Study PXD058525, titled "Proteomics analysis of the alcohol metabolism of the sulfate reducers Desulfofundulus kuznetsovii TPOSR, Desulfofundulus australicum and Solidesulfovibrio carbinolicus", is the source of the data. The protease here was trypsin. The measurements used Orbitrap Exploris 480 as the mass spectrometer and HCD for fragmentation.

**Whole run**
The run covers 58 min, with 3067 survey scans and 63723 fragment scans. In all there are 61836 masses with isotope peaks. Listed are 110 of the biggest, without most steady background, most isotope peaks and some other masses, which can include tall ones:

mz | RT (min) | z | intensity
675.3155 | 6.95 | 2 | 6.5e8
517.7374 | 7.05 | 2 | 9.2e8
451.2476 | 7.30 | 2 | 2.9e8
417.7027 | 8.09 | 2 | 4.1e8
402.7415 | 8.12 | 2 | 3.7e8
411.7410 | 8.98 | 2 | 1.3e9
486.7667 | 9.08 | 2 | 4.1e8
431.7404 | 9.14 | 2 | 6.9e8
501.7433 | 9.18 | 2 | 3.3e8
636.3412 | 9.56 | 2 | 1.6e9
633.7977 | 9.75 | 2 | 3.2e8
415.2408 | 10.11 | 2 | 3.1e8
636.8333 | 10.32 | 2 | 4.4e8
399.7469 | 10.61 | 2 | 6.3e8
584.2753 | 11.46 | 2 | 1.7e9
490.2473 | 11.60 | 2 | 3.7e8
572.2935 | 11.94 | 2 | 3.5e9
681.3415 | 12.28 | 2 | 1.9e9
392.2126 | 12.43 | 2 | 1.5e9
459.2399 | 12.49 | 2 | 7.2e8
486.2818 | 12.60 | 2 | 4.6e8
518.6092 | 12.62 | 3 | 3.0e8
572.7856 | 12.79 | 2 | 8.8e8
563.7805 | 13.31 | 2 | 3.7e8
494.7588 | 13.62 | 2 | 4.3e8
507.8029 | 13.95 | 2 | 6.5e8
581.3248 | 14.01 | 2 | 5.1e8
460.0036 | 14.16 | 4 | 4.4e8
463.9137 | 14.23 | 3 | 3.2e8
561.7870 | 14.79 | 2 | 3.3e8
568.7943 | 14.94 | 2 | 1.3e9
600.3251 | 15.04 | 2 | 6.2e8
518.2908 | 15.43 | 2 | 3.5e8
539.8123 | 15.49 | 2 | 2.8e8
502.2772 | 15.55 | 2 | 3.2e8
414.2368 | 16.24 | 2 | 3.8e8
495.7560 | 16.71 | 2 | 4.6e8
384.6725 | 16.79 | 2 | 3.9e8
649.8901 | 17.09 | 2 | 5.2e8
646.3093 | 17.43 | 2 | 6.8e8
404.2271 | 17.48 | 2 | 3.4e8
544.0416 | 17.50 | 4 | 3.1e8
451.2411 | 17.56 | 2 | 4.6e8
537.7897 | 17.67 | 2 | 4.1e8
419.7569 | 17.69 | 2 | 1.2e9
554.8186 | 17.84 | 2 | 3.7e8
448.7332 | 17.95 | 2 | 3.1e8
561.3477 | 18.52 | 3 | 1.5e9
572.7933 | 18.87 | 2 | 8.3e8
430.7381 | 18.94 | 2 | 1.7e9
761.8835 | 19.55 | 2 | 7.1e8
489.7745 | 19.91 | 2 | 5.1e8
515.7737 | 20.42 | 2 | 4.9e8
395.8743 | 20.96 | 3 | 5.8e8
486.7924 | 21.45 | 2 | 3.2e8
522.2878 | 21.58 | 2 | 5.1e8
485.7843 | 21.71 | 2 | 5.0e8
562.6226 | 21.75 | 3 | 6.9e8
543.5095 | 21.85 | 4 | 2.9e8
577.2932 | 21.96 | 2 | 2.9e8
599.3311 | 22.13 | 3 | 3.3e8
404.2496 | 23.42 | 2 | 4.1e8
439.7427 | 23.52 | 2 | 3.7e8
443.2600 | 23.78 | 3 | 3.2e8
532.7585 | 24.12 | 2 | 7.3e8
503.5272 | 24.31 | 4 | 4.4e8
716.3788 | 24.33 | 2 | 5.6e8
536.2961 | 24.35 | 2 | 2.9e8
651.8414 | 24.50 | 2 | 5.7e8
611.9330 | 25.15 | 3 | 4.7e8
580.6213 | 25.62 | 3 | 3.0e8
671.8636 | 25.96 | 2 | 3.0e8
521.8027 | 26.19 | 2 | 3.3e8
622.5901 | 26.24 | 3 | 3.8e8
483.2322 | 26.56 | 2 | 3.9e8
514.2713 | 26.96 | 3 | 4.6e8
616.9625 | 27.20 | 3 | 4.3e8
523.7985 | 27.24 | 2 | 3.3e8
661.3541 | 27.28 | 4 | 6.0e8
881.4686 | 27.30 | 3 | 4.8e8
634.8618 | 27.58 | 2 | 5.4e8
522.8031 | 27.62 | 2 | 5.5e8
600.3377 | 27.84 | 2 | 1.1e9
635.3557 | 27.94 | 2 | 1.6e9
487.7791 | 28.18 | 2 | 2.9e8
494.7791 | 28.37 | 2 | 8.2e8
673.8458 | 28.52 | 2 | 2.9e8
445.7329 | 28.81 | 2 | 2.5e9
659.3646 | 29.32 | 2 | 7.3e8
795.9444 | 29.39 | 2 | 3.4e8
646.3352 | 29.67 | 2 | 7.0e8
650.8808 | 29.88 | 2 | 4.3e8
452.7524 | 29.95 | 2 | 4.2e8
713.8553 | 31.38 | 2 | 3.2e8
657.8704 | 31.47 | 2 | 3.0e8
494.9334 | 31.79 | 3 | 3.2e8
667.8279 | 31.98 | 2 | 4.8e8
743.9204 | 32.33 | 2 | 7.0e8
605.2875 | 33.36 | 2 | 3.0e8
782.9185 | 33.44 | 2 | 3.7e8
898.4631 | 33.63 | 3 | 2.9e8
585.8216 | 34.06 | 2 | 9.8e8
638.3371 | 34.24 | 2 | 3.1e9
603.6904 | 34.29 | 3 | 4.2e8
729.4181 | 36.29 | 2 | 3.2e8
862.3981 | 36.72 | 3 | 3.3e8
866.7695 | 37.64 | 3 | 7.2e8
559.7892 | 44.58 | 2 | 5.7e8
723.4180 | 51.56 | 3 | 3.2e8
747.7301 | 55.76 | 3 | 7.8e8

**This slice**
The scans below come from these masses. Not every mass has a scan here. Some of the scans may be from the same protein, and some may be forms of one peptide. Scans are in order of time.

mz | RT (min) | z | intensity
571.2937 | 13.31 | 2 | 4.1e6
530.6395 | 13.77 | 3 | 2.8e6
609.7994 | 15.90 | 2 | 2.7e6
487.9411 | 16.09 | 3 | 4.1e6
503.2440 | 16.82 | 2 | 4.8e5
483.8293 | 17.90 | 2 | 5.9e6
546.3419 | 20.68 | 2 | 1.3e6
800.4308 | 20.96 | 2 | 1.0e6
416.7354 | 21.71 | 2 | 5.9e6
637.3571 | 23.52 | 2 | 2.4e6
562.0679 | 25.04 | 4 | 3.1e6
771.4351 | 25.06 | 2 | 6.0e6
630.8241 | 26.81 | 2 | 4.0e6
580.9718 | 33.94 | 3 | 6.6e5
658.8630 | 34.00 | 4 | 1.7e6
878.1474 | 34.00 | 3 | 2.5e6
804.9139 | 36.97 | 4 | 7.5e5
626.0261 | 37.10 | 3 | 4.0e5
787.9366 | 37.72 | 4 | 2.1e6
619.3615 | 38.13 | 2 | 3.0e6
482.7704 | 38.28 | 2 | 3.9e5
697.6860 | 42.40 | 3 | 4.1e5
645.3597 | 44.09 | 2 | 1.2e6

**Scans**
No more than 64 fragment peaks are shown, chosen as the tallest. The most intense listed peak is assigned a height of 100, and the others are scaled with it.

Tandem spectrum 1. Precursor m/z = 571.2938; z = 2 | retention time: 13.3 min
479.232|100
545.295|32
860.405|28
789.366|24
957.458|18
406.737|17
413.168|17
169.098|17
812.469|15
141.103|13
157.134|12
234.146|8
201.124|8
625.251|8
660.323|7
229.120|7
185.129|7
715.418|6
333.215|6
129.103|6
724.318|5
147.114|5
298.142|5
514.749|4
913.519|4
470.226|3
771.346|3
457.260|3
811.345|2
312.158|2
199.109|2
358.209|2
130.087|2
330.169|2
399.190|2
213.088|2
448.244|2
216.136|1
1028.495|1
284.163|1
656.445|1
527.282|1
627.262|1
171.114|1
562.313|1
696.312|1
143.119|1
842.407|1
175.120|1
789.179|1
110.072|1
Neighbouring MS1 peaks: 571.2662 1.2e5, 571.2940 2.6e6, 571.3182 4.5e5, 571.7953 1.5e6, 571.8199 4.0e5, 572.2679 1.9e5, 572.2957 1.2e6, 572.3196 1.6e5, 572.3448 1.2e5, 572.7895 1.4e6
Matched peaks: y1 +K (147.114), y2 +S (234.146), y3 +V (333.215), y4 +D (448.244), y5 +P (545.295), y6 +D (660.323), y7 +E (789.366), y8 +A (860.405), y9 +P (957.458), y9++ (479.232), y10 +A (1028.495), y10++ (514.749), b2 +LA (185.129), y1-H2O (129.103), y1-NH3 (130.087), y2-H2O (216.136), y5-H2O (527.282), y9-H2O++ (470.226), a2 (157.134), internal AP-CO (141.103), internal AP (169.098), internal DP (213.088), internal PAE (298.142), internal PDV (312.158), internal PDVS (399.190), internal PAED (413.168), internal PAEDPD (625.251)
Top candidate: LAPAEDPDVSK
Estimated probability: 0.99
From: Dihydrolipoyl dehydrogenase (C3Y92_06225, A0A4P6HIH4, Solidesulfovibrio carbinolicus)
Probably co-isolated: DITPPESVKR (2+, m/z 571.32): y1 (175.120), b2 (229.120), b3 (330.169), y6 (715.418), y7 (812.469), y8 (913.519)

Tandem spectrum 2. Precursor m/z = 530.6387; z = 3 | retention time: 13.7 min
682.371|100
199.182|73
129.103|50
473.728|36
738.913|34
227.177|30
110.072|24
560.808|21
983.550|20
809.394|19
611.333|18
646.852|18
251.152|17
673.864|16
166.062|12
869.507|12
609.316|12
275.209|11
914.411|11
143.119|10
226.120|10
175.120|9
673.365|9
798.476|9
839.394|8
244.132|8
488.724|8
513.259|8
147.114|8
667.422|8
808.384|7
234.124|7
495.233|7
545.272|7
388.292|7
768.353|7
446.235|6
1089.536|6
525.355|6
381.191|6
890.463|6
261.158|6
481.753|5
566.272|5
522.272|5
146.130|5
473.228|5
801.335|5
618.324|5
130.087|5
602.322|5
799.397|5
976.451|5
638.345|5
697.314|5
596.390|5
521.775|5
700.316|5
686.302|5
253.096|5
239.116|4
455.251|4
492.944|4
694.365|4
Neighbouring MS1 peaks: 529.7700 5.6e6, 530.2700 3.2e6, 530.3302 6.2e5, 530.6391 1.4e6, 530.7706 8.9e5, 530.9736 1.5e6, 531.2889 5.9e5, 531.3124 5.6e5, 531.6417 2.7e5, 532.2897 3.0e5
Matched peaks: y1 +K (147.114), y2 +K (275.209), y3 +L (388.292), y4 +H (525.355), y5 +A (596.390), y6 +A (667.422), y7 +M (798.476), y8 +A (869.507), y9 +N (983.550), y10++ +H (560.808), y11++ +T (611.333), y12++ +A (646.852), y13++ +A (682.371), y13+++ (455.251), y14++ +L (738.913), y14+++ (492.944), b2 +LL (227.177), y1-H2O (129.103), y1-NH3 (130.087), y11-H2O++ (602.322), y12-NH3++ (638.345), y13-H2O++ (673.365), y13-NH3++ (673.864), a2 (199.182), internal AAT-H2O (226.120), internal TH (239.116), internal AAT (244.132), internal HL (251.152), internal AATH (381.191), imm(H) (110.072)
Top candidate: LLAATHNAMAAHLKK
Estimated probability: 0.99
From: Dihydrolipoyl dehydrogenase (C3Y92_06225, A0A4P6HIH4, Solidesulfovibrio carbinolicus)

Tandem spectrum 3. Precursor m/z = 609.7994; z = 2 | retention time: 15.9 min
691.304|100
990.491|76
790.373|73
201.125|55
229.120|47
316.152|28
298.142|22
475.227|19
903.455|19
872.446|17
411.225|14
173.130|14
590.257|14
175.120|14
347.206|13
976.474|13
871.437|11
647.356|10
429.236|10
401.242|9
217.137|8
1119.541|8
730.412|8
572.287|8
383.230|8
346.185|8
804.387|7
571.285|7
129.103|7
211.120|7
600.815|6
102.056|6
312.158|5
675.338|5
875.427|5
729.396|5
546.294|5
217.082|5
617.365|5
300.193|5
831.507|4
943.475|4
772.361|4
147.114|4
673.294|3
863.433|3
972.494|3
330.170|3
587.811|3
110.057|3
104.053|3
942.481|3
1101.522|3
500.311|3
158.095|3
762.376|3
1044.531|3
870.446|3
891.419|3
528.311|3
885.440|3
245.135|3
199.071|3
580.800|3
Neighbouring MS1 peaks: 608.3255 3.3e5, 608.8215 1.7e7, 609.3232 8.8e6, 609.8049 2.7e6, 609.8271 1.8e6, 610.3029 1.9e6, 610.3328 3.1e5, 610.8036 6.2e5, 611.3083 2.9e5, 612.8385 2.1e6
Matched peaks: y1 +R (175.120), y3 +NG (346.185), y4 +E (475.227), y5 +D (590.257), y6 +T (691.304), y7 +V (790.373), y8 +L (903.455), y9 +S (990.491), y10 +E (1119.541), b2 +VE (229.120), b3 +S (316.152), b4 +L (429.236), b5 +V (528.311), y1-NH3 (158.095), y6-H2O (673.294), y7-H2O (772.361), y8-H2O (885.440), y10-H2O (1101.522), b3-H2O (298.142), b4-H2O (411.225), a2 (201.125), a4 (401.242), a5 (500.311), internal ES-H2O (199.071), internal ES (217.082), internal SLV (300.193), internal ESL-H2O (312.158), internal ESL (330.170), imm(E) (102.056)
Top candidate: VESLVTDENGR
Estimated probability: 0.90
From: Dihydrolipoyl dehydrogenase (C3Y92_06225, A0A4P6HIH4, Solidesulfovibrio carbinolicus)

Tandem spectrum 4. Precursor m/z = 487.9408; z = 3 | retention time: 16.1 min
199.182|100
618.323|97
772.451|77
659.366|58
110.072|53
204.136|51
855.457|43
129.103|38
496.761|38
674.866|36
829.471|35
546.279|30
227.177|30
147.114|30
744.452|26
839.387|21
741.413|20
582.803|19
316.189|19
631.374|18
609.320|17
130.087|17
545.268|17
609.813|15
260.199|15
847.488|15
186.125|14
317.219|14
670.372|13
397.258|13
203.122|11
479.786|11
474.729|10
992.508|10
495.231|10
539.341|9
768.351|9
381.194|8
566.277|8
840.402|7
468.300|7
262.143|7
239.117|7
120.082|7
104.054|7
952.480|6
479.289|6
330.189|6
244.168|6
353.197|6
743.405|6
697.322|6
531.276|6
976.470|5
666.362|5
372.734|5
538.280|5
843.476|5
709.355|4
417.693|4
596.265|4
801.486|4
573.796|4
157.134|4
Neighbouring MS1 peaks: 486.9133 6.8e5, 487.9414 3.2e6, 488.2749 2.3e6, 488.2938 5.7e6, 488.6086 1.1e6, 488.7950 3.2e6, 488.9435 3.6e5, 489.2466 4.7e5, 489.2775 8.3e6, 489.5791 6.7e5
Against scan 2, this peptide measures about 128.09 Da lighter. Recurring here: that scan's b2 and y1. Shifted by that mass: that scan's y3 to 260.199 (y2 here), y4 to 397.258 (y3 here), y5 to 468.300 (y4 here), y7 to 670.372 (y6 here), y8 to 741.413 (y7 here).
Matched peaks: y1 +K (147.114), y2 +L (260.199), y3 +H (397.258), y4 +A (468.300), y6 +MA (670.372), y7 +A (741.413), y8 +N (855.457), y9 +H (992.508), y9++ (496.761), y11++ +AT (582.803), y12++ +A (618.323), y13++ +L (674.866), b2 +LL (227.177), y1-H2O (129.103), y1-NH3 (130.087), y10-H2O++ (538.280), y11-H2O++ (573.796), y12-H2O++ (609.320), y12-NH3++ (609.813), a2 (199.182), internal TH (239.117), imm(M) (104.054), imm(H) (110.072)
Top candidate: LLAATHNAMAAHLK
Estimated probability: 0.99
From: Dihydrolipoyl dehydrogenase (C3Y92_06225, A0A4P6HIH4, Solidesulfovibrio carbinolicus)

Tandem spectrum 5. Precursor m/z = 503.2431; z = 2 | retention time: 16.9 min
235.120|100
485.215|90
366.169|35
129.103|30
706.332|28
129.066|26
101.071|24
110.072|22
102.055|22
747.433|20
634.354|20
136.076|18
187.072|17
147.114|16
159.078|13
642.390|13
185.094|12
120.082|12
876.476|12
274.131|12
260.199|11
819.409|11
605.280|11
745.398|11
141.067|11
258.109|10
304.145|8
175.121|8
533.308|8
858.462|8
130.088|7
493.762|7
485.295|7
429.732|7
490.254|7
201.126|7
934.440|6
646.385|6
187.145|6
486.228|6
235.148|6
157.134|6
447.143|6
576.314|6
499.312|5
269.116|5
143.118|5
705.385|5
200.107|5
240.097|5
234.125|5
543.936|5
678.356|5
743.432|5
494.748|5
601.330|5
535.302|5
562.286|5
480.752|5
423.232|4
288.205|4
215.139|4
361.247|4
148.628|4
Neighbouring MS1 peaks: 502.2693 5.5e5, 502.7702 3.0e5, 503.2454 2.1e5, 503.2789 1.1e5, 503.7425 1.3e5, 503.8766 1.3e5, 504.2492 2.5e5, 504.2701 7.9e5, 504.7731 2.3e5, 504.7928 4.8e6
Matched peaks: y1 +K (147.114), y2 +L (260.199), y4 +DD (490.254), y5 +D (605.280), y6 +T (706.332), y7 +L (819.409), y8 +D (934.440), b2 +AD (187.072), y1-H2O (129.103), y1-NH3 (130.088), a2 (159.078)
Top candidate: ADLTDDDLK
Estimated probability: 0.99
From: 8-amino-7-ketopelargonate synthase (bioF, A0A4P6HJD4, Solidesulfovibrio carbinolicus)

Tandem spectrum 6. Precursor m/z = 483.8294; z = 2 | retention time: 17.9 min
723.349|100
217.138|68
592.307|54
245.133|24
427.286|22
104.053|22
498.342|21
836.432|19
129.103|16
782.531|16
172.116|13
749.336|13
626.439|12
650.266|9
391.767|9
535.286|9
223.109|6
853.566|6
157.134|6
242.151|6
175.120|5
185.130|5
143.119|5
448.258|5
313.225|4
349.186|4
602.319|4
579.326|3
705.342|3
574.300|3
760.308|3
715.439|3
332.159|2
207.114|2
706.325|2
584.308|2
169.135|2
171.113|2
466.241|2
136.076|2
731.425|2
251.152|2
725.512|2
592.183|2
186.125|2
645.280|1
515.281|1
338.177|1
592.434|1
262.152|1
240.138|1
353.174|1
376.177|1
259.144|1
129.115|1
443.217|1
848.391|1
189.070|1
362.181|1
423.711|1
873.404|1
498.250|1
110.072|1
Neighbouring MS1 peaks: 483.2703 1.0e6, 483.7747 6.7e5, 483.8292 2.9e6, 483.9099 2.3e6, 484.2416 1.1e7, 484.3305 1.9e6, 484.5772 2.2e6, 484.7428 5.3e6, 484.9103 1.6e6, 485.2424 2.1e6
Matched peaks: y1 +R (175.120), y4 +PLL (498.342), y5 +K (626.439), y6 +V (725.512), y7 +G (782.531), y7++ (391.767), y8 +A (853.566), y8++ (427.286), b2 +IA (185.130), b3 +G (242.151), a2 (157.134), imm(R) (129.115)
Top candidate: IAGVKPLLR
Estimated probability: 0.99
From: SPOR domain-containing protein (C3Y92_17955, A0A4P6I4U0, Solidesulfovibrio carbinolicus)
Probably co-isolated: MLMGSVSSR (2+, m/z 484.24): b2 (245.133), y2 (262.152), y3 (349.186), b3 (376.177), y5 (535.286), y6 (592.307), b7 (706.325), y7 (723.349), y8 (836.432)

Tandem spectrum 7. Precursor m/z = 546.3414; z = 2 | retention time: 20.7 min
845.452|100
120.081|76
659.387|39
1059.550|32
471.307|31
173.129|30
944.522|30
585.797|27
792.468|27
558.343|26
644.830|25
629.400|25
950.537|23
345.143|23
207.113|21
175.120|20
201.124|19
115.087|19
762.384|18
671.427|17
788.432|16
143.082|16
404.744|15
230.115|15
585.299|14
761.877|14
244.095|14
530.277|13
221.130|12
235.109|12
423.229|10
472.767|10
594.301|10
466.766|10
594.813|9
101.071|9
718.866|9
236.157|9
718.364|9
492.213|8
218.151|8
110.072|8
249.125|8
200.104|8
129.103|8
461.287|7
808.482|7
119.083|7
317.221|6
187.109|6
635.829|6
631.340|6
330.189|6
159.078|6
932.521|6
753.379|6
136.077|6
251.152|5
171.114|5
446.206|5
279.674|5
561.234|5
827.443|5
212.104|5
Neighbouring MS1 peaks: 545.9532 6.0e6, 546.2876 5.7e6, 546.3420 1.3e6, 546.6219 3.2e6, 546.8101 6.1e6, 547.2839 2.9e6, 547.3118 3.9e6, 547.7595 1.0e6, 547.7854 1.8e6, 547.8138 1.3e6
Matched peaks: y1 +R (175.120), y6 (671.427), y7 +H (808.482), y7++ (404.744), y8++ +L (461.287), b2 +VA (171.114), imm(Q) (101.071), imm(H) (110.072)
Top candidate: VALHAQALLR
Estimated probability: 0.70
Competing matches: anything else (prob. 0.30)
From: 8-amino-7-ketopelargonate synthase (bioF, A0A4P6HJD4, Solidesulfovibrio carbinolicus), if the peptide is right
Probably co-isolated: LSFTQDVGETSPAKR (3+, m/z 545.95): b2 (201.124), y4 (471.307), y5 (558.343), y6 (659.387), y7 (788.432), y8 (845.452), y9 (944.522), y10 (1059.550)

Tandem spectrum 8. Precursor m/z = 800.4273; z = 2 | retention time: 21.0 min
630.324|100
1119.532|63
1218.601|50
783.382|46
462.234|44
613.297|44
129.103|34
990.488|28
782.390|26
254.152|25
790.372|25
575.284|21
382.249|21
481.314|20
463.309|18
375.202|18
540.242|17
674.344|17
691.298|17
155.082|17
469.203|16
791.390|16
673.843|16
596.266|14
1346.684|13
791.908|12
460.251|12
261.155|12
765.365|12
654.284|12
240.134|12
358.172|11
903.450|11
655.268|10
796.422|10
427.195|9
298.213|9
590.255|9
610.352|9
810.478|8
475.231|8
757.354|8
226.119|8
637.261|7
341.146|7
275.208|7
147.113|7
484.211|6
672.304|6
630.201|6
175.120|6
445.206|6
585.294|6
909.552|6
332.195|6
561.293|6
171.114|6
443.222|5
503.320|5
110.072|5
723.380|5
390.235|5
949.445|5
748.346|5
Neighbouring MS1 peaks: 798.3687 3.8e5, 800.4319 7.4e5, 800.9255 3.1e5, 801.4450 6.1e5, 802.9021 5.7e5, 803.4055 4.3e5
Against scan 3, the neutral mass is about 381.26 Da heavier. Recurring here: scan 3's y1, y4, y5, y6, y7, y8, y9 and y10. Moved by the same mass: scan 3's b4 to 810.478 (b8 here), b5 to 909.552 (b9 here).
Matched peaks: y1 +R (175.120), y4 +ENG (475.231), y5 +D (590.255), y6 +T (691.298), y7 +V (790.372), y8 +L (903.450), y9 +S (990.488), y10 +E (1119.532), y11 +V (1218.601), y12 +K (1346.684), y12++ (673.843), y13++ +V (723.380), b2 +PG (155.082), b3 +V (254.152), b4 +K (382.249), b5 +V (481.314), b6 +E (610.352), b8 +SL (810.478), b9 +V (909.552), y8-H2O++ (443.222), b5-H2O (463.309), p-NH3++ (791.908), y12++ isotope (674.344)
Top candidate: PGVKVESLVTDENGR
Estimated probability: 0.99
From: Dihydrolipoyl dehydrogenase (C3Y92_06225, A0A4P6HIH4, Solidesulfovibrio carbinolicus)

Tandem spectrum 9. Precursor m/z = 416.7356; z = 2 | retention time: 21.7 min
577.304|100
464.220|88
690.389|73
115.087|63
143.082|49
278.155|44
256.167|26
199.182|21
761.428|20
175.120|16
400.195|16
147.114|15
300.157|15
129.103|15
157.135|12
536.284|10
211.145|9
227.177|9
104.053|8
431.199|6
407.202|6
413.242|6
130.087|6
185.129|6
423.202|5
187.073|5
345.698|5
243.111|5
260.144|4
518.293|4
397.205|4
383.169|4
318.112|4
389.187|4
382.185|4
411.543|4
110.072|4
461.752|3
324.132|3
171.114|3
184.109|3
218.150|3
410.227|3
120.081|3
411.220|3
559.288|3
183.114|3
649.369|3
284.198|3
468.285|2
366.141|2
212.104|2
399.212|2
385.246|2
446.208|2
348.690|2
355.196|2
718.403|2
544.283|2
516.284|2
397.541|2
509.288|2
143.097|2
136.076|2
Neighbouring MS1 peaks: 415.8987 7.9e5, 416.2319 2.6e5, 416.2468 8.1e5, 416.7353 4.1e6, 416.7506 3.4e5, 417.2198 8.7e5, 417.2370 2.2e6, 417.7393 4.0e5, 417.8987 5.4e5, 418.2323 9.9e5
Matched peaks: y1 +K (147.114), y2 +M (278.155), y3 +E (407.202), y4 +G (464.220), y5 +L (577.304), y6 +L (690.389), y6++ (345.698), y7 +A (761.428), b2 +AA (143.082), b3 +L (256.167), y1-H2O (129.103), y1-NH3 (130.087), y2-H2O (260.144), y3-H2O (389.187), y4-H2O (446.208), a2 (115.087), internal AL-CO (157.135), internal LG (171.114), internal AL (185.129), internal GE (187.073), internal LL-CO (199.182), internal LL (227.177), internal LLG (284.198), internal LGE (300.157), internal GEM (318.112), internal LLGE (413.242), internal LGEM (431.199), imm(M) (104.053)
Top candidate: AALLGEMK
Estimated probability: 0.98
From: Dihydrolipoyl dehydrogenase (C3Y92_06225, A0A4P6HIH4, Solidesulfovibrio carbinolicus)

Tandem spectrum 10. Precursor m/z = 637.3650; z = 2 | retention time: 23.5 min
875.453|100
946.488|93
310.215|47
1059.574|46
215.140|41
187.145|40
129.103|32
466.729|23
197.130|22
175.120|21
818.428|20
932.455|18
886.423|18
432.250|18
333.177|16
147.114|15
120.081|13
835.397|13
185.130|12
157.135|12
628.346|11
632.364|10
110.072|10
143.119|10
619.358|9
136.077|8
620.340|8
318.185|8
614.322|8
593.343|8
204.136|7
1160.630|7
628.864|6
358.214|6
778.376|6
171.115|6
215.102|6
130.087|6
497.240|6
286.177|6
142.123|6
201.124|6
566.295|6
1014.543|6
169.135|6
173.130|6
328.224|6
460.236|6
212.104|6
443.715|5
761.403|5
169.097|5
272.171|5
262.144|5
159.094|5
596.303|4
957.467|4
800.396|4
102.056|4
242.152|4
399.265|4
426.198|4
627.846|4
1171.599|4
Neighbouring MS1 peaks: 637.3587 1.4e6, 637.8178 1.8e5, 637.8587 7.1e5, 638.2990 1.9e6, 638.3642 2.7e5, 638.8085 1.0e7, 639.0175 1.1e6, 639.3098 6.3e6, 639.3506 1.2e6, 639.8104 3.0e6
Matched peaks: y1 +K (147.114), y2 +D (262.144), y3 +A (333.177), y4 +V (432.250), y6 +TV (632.364), y7 +E (761.403), y8 +G (818.428), y9 +G (875.453), y10 +A (946.488), y11 +L (1059.574), y12 +T (1160.630), b2 +LT (215.140), b3 +L (328.224), b4 +A (399.265), y1-H2O (129.103), y1-NH3 (130.087), b2-H2O (197.130), b3-H2O (310.215), a2 (187.145), p-H2O++ (628.346), internal VA-CO (143.119), internal LA-CO (157.135), internal VA (171.115), internal TV-CO (173.130), internal LA (185.130), internal TV (201.124), internal LAG (242.152), internal TLA (286.177), imm(E) (102.056)
Top candidate: LTLAGGETVVADK
Estimated probability: 0.90
From: Dihydrolipoyl dehydrogenase (C3Y92_06225, A0A4P6HIH4, Solidesulfovibrio carbinolicus)
Probably co-isolated: VDEPGPDDLYR (2+, m/z 638.30): y1 (175.120), b2 (215.102), y4 (566.295), y6 (778.376), y7 (835.397), y8 (932.455)

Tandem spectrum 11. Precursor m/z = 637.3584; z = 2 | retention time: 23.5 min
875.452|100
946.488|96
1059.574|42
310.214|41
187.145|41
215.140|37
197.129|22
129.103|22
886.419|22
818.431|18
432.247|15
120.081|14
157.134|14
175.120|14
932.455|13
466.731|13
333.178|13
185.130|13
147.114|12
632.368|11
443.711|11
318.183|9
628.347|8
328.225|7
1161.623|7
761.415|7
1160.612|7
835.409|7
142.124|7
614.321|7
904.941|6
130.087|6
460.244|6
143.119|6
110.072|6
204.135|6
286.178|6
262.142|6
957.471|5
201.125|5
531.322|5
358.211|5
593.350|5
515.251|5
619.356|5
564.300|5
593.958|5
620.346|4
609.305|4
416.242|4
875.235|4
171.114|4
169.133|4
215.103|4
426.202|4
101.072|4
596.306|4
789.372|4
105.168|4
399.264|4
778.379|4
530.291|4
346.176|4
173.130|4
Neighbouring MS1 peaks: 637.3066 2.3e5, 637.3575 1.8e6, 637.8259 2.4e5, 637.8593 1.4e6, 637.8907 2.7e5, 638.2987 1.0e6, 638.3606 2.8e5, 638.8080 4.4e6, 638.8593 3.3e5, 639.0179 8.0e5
The same precursor as scan 10 and at about the same time. The peaks in common include that scan's y4, y6, y7, y8, y9, y10, y11 and y12.
Matched peaks: y1 +K (147.114), y2 +D (262.142), y3 +A (333.178), y4 +V (432.247), y5 +V (531.322), y6 +T (632.368), y7 +E (761.415), y8 +G (818.431), y9 +G (875.452), y10 +A (946.488), y11 +L (1059.574), y11++ (530.291), y12 +T (1160.612), b2 +LT (215.140), b3 +L (328.225), b4 +A (399.264), y1-H2O (129.103), y1-NH3 (130.087), b2-H2O (197.129), b3-H2O (310.214), a2 (187.145), p-H2O++ (628.347), internal LA-CO (157.134), internal TV-CO (173.130), internal LA (185.130), internal TV (201.125), internal TLA (286.178), y12 isotope (1161.623)
Top candidate: LTLAGGETVVADK
Estimated probability: 0.99
From: Dihydrolipoyl dehydrogenase (C3Y92_06225, A0A4P6HIH4, Solidesulfovibrio carbinolicus)
Probably co-isolated: GLFAPEAEPSEK (2+, m/z 637.82): b2 (171.114), b3 (318.183), y4 (460.244), y7 (789.372), y8 (886.419)

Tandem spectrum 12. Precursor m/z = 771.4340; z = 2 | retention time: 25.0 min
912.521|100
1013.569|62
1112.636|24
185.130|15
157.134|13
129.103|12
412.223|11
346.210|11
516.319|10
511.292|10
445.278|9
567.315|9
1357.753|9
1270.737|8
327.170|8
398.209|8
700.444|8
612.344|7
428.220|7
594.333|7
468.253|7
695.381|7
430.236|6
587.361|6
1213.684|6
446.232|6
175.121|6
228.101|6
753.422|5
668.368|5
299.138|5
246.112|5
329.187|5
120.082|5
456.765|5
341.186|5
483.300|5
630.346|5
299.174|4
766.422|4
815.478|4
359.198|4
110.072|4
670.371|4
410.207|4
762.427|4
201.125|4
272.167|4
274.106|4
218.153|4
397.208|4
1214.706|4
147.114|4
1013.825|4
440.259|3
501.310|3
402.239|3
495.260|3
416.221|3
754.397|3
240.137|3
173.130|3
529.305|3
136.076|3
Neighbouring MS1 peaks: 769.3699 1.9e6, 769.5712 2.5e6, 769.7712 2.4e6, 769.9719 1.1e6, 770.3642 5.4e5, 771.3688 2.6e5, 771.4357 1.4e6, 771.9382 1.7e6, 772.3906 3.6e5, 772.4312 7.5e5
Matched peaks: y1 +K (147.114), y2 +A (218.153), y3 +Q (346.210), y4 +V (445.278), y5 +A (516.319), y6 +A (587.361), y7 +L (700.444), y8 +D (815.478), y9 +P (912.521), y9++ (456.765), y10 +T (1013.569), y11 +V (1112.636), y12 +T (1213.684), y14 +SG (1357.753), b2 +LA (185.130), b3 +S (272.167), b4 +G (329.187), b5 +T (430.236), b6 +V (529.305), b7 +T (630.346), y1-H2O (129.103), y2-NH3 (201.125), y14-H2O++ (670.371), b5-H2O (412.223), b6-H2O (511.292), b7-H2O (612.344), a2 (157.134), a5 (402.239), a6 (501.310), p-H2O++ (762.427), internal SGT-H2O (228.101), internal SGT (246.112), internal AVQ (299.174), internal GTVT (359.198), internal PDLAAV (567.315)
Top candidate: LASGTVTPDLAAVQAK
Estimated probability: 0.99
From: Dihydrolipoyl dehydrogenase (C3Y92_06225, A0A4P6HIH4, Solidesulfovibrio carbinolicus)

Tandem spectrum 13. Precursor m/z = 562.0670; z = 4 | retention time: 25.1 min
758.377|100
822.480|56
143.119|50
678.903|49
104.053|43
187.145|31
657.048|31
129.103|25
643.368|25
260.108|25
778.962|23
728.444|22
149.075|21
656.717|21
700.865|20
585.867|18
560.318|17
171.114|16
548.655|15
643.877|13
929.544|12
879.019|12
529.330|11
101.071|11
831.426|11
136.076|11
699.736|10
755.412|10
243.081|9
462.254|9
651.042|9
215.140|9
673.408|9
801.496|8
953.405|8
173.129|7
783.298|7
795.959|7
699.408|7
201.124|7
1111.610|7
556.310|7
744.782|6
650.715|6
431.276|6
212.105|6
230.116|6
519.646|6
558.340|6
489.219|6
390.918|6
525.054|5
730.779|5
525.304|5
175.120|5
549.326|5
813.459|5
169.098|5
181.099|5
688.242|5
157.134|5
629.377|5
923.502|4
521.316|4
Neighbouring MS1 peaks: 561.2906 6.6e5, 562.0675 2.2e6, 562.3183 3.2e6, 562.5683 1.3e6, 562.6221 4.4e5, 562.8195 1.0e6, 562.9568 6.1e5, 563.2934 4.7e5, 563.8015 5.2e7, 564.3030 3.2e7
Matched peaks: none
Top candidate: none found

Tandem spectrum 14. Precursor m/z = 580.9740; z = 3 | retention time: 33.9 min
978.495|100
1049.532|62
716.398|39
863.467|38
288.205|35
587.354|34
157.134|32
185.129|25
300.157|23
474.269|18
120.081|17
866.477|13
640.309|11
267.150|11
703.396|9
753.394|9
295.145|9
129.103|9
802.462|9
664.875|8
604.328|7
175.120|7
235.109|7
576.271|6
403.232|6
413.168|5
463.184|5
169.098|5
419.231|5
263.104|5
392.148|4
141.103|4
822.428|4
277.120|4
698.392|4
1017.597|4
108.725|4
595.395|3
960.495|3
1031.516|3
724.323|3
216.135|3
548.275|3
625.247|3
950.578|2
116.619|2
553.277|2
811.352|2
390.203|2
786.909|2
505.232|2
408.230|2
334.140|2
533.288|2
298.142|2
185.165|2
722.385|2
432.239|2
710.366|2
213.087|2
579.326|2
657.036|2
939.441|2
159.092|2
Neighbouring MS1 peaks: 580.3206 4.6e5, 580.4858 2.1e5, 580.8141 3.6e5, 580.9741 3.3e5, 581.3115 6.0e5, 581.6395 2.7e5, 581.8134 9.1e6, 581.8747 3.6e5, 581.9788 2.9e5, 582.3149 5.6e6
Matched peaks: y1 +R (175.120), y4 +QVM (533.288), y4++ (267.150), y5 +A (604.328), y6 +V (703.396), y7 +V (802.462), y9 +SK (1017.597), y12++ +PDV (664.875), y13++ +D (722.385), y14++ +E (786.909), y15++ +A (822.428), b2 +PA (169.098), b3 +E (298.142), b4 +D (413.168), b6 +PD (625.247), b7 +V (724.323), b8 +S (811.352), b9 +K (939.441), a2 (141.103)
Top candidate: PAEDPDVSKVVAQVMR
Estimated probability: 0.90
From: Dihydrolipoyl dehydrogenase (C3Y92_06225, A0A4P6HIH4, Solidesulfovibrio carbinolicus)

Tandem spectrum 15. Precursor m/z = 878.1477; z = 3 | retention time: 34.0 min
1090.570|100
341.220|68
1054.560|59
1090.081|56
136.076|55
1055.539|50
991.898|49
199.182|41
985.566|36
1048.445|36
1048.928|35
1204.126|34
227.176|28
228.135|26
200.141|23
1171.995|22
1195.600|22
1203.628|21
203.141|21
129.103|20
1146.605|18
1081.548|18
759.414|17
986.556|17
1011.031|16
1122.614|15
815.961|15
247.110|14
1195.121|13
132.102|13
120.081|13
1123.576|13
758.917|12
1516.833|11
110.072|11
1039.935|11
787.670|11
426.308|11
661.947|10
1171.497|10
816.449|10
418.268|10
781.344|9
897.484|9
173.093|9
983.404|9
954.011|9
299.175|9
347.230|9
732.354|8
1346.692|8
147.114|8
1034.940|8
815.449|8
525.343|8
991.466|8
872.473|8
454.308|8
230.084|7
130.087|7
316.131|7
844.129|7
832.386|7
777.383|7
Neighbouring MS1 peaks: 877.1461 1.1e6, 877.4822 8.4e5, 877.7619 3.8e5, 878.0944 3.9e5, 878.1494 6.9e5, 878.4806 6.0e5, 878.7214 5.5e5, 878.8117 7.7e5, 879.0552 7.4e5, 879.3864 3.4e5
Matched peaks: y1 +K (147.114), y3 +SI (347.230), y4 +A (418.268), y9 (985.566), y10 +H (1122.614), y12 +SH (1346.692), y14 +GL (1516.833), y14++ (758.917), y15++ +L (815.449), y17++ +NY (954.011), y18++ +N (1011.031), y19++ +S (1054.560), y20++ +A (1090.081), y21++ +L (1146.605), y22++ +N (1203.628), b2 +LL (227.176), b3 +N (341.220), b4 +L (454.308), b5 +A (525.343), y1-H2O (129.103), y1-NH3 (130.087), y20-NH3++ (1081.548), y22-NH3++ (1195.121), a2 (199.182), a4 (426.308), p-NH3+++ (872.473), internal LN-CO (200.141), internal LN (228.135), internal NLA (299.175), imm(H) (110.072), imm(Y) (136.076), y14++ isotope (759.414), y22++ isotope (1204.126)
Top candidate: LLNLASNNYLGLSHHPDLIEASIK
Estimated probability: 0.99
From: 8-amino-7-ketopelargonate synthase (bioF, A0A4P6HJD4, Solidesulfovibrio carbinolicus)

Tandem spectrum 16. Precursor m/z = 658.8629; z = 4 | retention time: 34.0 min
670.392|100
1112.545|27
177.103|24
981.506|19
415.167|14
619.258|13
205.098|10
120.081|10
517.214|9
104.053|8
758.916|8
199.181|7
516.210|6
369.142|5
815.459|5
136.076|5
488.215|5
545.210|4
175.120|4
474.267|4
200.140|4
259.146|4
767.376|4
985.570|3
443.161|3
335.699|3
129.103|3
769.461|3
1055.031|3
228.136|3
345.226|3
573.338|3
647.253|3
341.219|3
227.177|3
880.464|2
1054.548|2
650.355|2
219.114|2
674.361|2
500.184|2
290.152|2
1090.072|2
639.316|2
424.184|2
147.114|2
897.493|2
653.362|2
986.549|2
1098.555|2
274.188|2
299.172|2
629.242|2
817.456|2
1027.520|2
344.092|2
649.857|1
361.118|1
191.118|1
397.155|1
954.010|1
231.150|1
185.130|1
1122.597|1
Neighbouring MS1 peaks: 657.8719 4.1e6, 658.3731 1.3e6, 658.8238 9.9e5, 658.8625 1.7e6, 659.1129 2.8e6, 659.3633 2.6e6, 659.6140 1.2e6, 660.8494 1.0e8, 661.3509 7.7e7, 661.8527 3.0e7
Same neutral mass as scan 15, at another charge and at about the same time. Shared peaks include scan 15's b3, y1, y9, y14++, y15++, y17++, y19++ and y20++.
Matched peaks: y1 +K (147.114), y9 (985.570), y14++ (758.916), y15++ +L (815.459), y17++ +NY (954.010), y18+++ +N (674.361), y19++ +S (1054.548), y20++ +A (1090.072), b2 +LL (227.177), b3 +N (341.219), y1-H2O (129.103), a2 (199.181), imm(Y) (136.076)
Top candidate: LLNLASNNYLGLSHHPDLIEASIK
Estimated probability: 0.90
From: 8-amino-7-ketopelargonate synthase (bioF, A0A4P6HJD4, Solidesulfovibrio carbinolicus)

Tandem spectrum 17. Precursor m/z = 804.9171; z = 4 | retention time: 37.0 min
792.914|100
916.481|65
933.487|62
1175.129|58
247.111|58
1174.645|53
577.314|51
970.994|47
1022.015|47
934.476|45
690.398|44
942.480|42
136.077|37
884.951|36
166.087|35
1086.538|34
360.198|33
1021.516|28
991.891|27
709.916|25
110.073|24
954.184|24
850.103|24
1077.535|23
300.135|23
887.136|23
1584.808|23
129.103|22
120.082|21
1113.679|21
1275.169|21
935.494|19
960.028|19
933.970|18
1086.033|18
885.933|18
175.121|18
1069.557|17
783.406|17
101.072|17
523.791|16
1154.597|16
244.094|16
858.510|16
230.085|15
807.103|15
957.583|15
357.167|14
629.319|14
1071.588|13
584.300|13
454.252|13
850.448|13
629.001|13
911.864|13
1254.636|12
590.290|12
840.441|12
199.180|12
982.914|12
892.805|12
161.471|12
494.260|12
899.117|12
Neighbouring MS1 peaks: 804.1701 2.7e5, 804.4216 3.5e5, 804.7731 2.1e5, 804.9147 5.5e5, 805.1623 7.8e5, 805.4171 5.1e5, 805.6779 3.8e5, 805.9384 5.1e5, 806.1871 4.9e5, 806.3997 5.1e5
Matched peaks: none
Top candidate: unidentified

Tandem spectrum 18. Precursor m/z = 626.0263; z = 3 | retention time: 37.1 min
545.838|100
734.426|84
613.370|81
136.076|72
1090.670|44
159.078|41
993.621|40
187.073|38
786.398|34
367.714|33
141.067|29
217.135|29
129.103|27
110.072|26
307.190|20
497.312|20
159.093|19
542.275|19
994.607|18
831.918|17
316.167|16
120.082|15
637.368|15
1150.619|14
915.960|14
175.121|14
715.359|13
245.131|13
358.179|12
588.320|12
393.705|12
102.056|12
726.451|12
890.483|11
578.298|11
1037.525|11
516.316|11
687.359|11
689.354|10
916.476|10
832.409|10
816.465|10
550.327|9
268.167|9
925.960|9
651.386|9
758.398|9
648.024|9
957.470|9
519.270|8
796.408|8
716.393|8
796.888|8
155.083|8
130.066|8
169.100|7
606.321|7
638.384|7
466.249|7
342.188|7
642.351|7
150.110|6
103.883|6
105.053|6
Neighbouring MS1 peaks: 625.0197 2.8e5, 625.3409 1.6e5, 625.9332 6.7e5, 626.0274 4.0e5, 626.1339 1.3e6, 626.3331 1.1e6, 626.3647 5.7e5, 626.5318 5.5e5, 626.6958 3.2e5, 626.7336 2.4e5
Matched peaks: y1 +R (175.121), y4 +ELV (516.316), y5 +P (613.370), y5++ (307.190), y6 +L (726.451), y9 +PGL (993.621), y9++ (497.312), y10 +P (1090.670), y10++ (545.838), y15++ (816.465), b2 +PF (245.131), b3 +A (316.167), b5 +VY (578.298), b6 +H (715.359), b6++ (358.179), b7 +A (786.398), b7++ (393.705), b10 +PPG (1037.525), b10++ (519.270), b11 +L (1150.619), a2 (217.135), a7 (758.398), internal PG (155.083), internal AP (169.100), internal PGL (268.167), imm(E) (102.056), imm(H) (110.072), imm(F) (120.082), imm(Y) (136.076)
Top candidate: PFAVYHAPPGLLPELVR
Estimated probability: 0.99
From: Ribosomal RNA methyltransferase FtsJ domain-containing protein (C3Y92_15450, A0A4P6HSZ4, Solidesulfovibrio carbinolicus)

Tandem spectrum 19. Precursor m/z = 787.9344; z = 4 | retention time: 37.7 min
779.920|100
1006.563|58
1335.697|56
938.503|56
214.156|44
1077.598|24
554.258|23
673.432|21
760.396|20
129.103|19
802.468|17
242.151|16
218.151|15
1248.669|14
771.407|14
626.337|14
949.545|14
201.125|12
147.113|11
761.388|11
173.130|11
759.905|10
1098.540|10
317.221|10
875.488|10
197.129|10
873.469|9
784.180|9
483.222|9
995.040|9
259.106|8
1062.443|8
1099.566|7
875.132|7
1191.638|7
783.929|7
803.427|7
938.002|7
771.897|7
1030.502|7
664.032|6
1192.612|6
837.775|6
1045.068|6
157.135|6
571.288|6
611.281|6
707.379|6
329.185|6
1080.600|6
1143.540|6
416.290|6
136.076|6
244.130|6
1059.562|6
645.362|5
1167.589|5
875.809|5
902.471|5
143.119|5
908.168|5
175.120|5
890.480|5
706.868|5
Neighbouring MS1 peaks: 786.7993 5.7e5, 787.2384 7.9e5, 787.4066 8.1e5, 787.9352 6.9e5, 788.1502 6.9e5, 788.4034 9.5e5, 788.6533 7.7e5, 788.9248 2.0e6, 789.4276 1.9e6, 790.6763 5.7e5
Matched peaks: y1 +R (175.120), y5 (645.362), y6 +D (760.396), y7 +I (873.469), y13++ (706.868), b19+++ (664.032), y10-H2O++ (571.288), a2 (157.135), imm(Y) (136.076)
Top candidate: IADKVLAQLEGHYGIKPVGTGQIDDLLER
Estimated probability: 0.60
Competing matches: anything else (prob. 0.40)
From: Amidohydrolase (C3Y92_13260, A0A4V0YR07, Solidesulfovibrio carbinolicus), if the peptide is right
Probably co-isolated: QISGNAGFEGSIVVAK (2+, m/z 788.93): y1 (147.113), y2 (218.151), b2 (242.151), y3 (317.221), b3 (329.185), y4 (416.290), y8 (802.468), y10 (1006.563), y11 (1077.598), y12 (1191.638), y13 (1248.669), y14 (1335.697)

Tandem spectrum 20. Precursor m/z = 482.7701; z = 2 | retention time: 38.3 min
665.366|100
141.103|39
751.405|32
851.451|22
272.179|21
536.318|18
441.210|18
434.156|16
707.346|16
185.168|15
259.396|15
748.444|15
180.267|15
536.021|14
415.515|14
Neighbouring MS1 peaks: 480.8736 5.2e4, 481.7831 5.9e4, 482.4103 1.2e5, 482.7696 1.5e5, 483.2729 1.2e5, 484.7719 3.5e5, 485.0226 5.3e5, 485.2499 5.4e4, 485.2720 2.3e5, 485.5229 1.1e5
Matched peaks: y4 (536.318), y5 +E (665.366), y6 +W (851.451), a2 (272.179)
Top candidate: LWELFTR
Estimated probability: 0.98
From: Ribosomal RNA methyltransferase FtsJ domain-containing protein (C3Y92_15450, A0A4P6HSZ4, Solidesulfovibrio carbinolicus)

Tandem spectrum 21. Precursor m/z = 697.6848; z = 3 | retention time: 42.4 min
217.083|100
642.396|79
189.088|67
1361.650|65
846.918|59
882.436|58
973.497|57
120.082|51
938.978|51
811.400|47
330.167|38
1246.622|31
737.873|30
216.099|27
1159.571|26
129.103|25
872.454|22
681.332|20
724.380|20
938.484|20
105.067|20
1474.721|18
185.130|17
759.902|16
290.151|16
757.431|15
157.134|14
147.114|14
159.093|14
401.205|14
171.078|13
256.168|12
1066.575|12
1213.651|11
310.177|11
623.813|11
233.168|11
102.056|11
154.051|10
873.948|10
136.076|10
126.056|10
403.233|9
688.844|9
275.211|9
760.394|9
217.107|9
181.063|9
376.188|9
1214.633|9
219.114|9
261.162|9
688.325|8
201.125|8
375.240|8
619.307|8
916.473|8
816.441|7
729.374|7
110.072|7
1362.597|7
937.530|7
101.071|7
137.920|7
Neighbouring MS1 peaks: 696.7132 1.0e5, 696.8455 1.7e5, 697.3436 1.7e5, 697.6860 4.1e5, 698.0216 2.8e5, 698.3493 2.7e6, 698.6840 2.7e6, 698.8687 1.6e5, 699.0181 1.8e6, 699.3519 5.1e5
Matched peaks: y1 +K (147.114), y2 +Y (310.177), y8 (937.530), y9 +E (1066.575), y10 +F (1213.651), y12++ +SF (724.380), y13++ +A (759.902), y14++ +L (816.441), y15++ +D (873.948), y16++ +E (938.484), b2 +SQ (216.099), y1-H2O (129.103), b16-H2O++ (882.436), imm(Q) (101.071), imm(E) (102.056), imm(F) (120.082), imm(Y) (136.076)
Top candidate: SQEDLASFFEISKDAIYK
Estimated probability: 0.99
From: Phage repressor protein (C3Y92_07375, A0A4P6I045, Solidesulfovibrio carbinolicus)
Probably co-isolated: SELAAFIDSWTDDPNGVKK (3+, m/z 698.35): b2 (217.083), y2 (275.211), b3 (330.167), b4 (401.205), b6 (619.307), y6 (642.396), y8 (872.454), y9 (973.497), y10 (1159.571), y13 (1474.721)

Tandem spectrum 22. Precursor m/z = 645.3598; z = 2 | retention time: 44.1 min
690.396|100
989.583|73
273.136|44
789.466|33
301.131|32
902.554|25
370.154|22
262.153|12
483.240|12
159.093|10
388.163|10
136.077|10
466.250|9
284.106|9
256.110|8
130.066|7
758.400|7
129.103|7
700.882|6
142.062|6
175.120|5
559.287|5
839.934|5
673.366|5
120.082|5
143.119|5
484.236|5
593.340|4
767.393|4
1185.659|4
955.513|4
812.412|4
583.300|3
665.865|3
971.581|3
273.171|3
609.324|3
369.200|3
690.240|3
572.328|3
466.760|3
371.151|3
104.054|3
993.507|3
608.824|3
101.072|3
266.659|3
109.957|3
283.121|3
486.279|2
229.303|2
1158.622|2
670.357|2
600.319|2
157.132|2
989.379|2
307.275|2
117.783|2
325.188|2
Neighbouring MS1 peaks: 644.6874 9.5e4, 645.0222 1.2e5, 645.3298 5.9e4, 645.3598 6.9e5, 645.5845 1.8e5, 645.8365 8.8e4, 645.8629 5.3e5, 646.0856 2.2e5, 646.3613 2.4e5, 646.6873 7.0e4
Matched peaks: y1 +R (175.120), y5 (593.340), y6 +P (690.396), y7 +V (789.466), y8 +L (902.554), y9 +S (989.583), b2 +NW (301.131), b3 +S (388.163), b5 +LV (600.319), y6-NH3 (673.366), y9-H2O (971.581), b2-H2O (283.121), b2-NH3 (284.106), b3-H2O (370.154), b4-H2O (483.240), a2 (273.136), imm(F) (120.082), imm(W) (159.093)
Top candidate: NWSLVPTGLFR
Estimated probability: 0.99
From: Ribosomal RNA methyltransferase FtsJ domain-containing protein (C3Y92_15450, A0A4P6HSZ4, Solidesulfovibrio carbinolicus)

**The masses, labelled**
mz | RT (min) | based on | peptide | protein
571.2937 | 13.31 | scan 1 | LAPAEDPDVSK | Dihydrolipoyl dehydrogenase (A0A4P6HIH4)
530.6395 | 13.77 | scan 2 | LLAATHNAMAAHLKK | Dihydrolipoyl dehydrogenase (A0A4P6HIH4)
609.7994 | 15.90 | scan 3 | VESLVTDENGR | Dihydrolipoyl dehydrogenase (A0A4P6HIH4)
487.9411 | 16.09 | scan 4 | LLAATHNAMAAHLK | Dihydrolipoyl dehydrogenase (A0A4P6HIH4)
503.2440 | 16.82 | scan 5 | ADLTDDDLK | bioF
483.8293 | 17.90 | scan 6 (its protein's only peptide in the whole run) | IAGVKPLLR | SPOR domain-containing protein (A0A4P6I4U0) (rests on one peptide)
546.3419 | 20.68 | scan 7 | VALHAQALLR (uncertain) | bioF, if the peptide is right
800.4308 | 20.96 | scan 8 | PGVKVESLVTDENGR | Dihydrolipoyl dehydrogenase (A0A4P6HIH4)
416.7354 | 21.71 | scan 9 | AALLGEMK | Dihydrolipoyl dehydrogenase (A0A4P6HIH4)
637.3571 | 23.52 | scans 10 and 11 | LTLAGGETVVADK | Dihydrolipoyl dehydrogenase (A0A4P6HIH4)
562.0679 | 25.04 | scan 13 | not assigned | -
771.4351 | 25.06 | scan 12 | LASGTVTPDLAAVQAK | Dihydrolipoyl dehydrogenase (A0A4P6HIH4)
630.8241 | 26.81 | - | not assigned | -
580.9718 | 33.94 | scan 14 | PAEDPDVSKVVAQVMR | Dihydrolipoyl dehydrogenase (A0A4P6HIH4)
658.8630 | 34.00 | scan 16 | LLNLASNNYLGLSHHPDLIEASIK | bioF
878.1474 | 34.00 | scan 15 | LLNLASNNYLGLSHHPDLIEASIK | bioF
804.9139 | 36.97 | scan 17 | not assigned | -
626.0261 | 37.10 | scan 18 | PFAVYHAPPGLLPELVR | Ribosomal RNA methyltransferase FtsJ domain-containing protein (A0A4P6HSZ4)
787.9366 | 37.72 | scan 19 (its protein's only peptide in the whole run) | IADKVLAQLEGHYGIKPVGTGQIDDLLER (uncertain) | Amidohydrolase (A0A4V0YR07), if the peptide is right (rests on one peptide)
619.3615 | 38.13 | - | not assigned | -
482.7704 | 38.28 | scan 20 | LWELFTR | Ribosomal RNA methyltransferase FtsJ domain-containing protein (A0A4P6HSZ4)
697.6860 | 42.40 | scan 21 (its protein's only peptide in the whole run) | SQEDLASFFEISKDAIYK | Phage repressor protein (A0A4P6I045) (rests on one peptide)
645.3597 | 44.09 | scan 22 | NWSLVPTGLFR | Ribosomal RNA methyltransferase FtsJ domain-containing protein (A0A4P6HSZ4)

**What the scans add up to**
- Scans 1, 2, 3, 4, 8, 9, 10, 11, 12 and 14: 9 peptides of Dihydrolipoyl dehydrogenase (C3Y92_06225, A0A4P6HIH4, Solidesulfovibrio carbinolicus). These scans cover residues 71-86, 90-104, 207-224, 232-246, 249-261 and 445-452 of its 455 residues.
- Scans 5, 15 and 16: 2 peptides of 8-amino-7-ketopelargonate synthase (bioF, A0A4P6HJD4, Solidesulfovibrio carbinolicus). These scans cover residues 44-67 and 369-377 of its 392 residues. Scan 7 may belong here too.
- Scans 18, 20 and 22: 3 peptides of Ribosomal RNA methyltransferase FtsJ domain-containing protein (C3Y92_15450, A0A4P6HSZ4, Solidesulfovibrio carbinolicus). These scans cover residues 2-18, 72-82 and 153-159 of its 304 residues.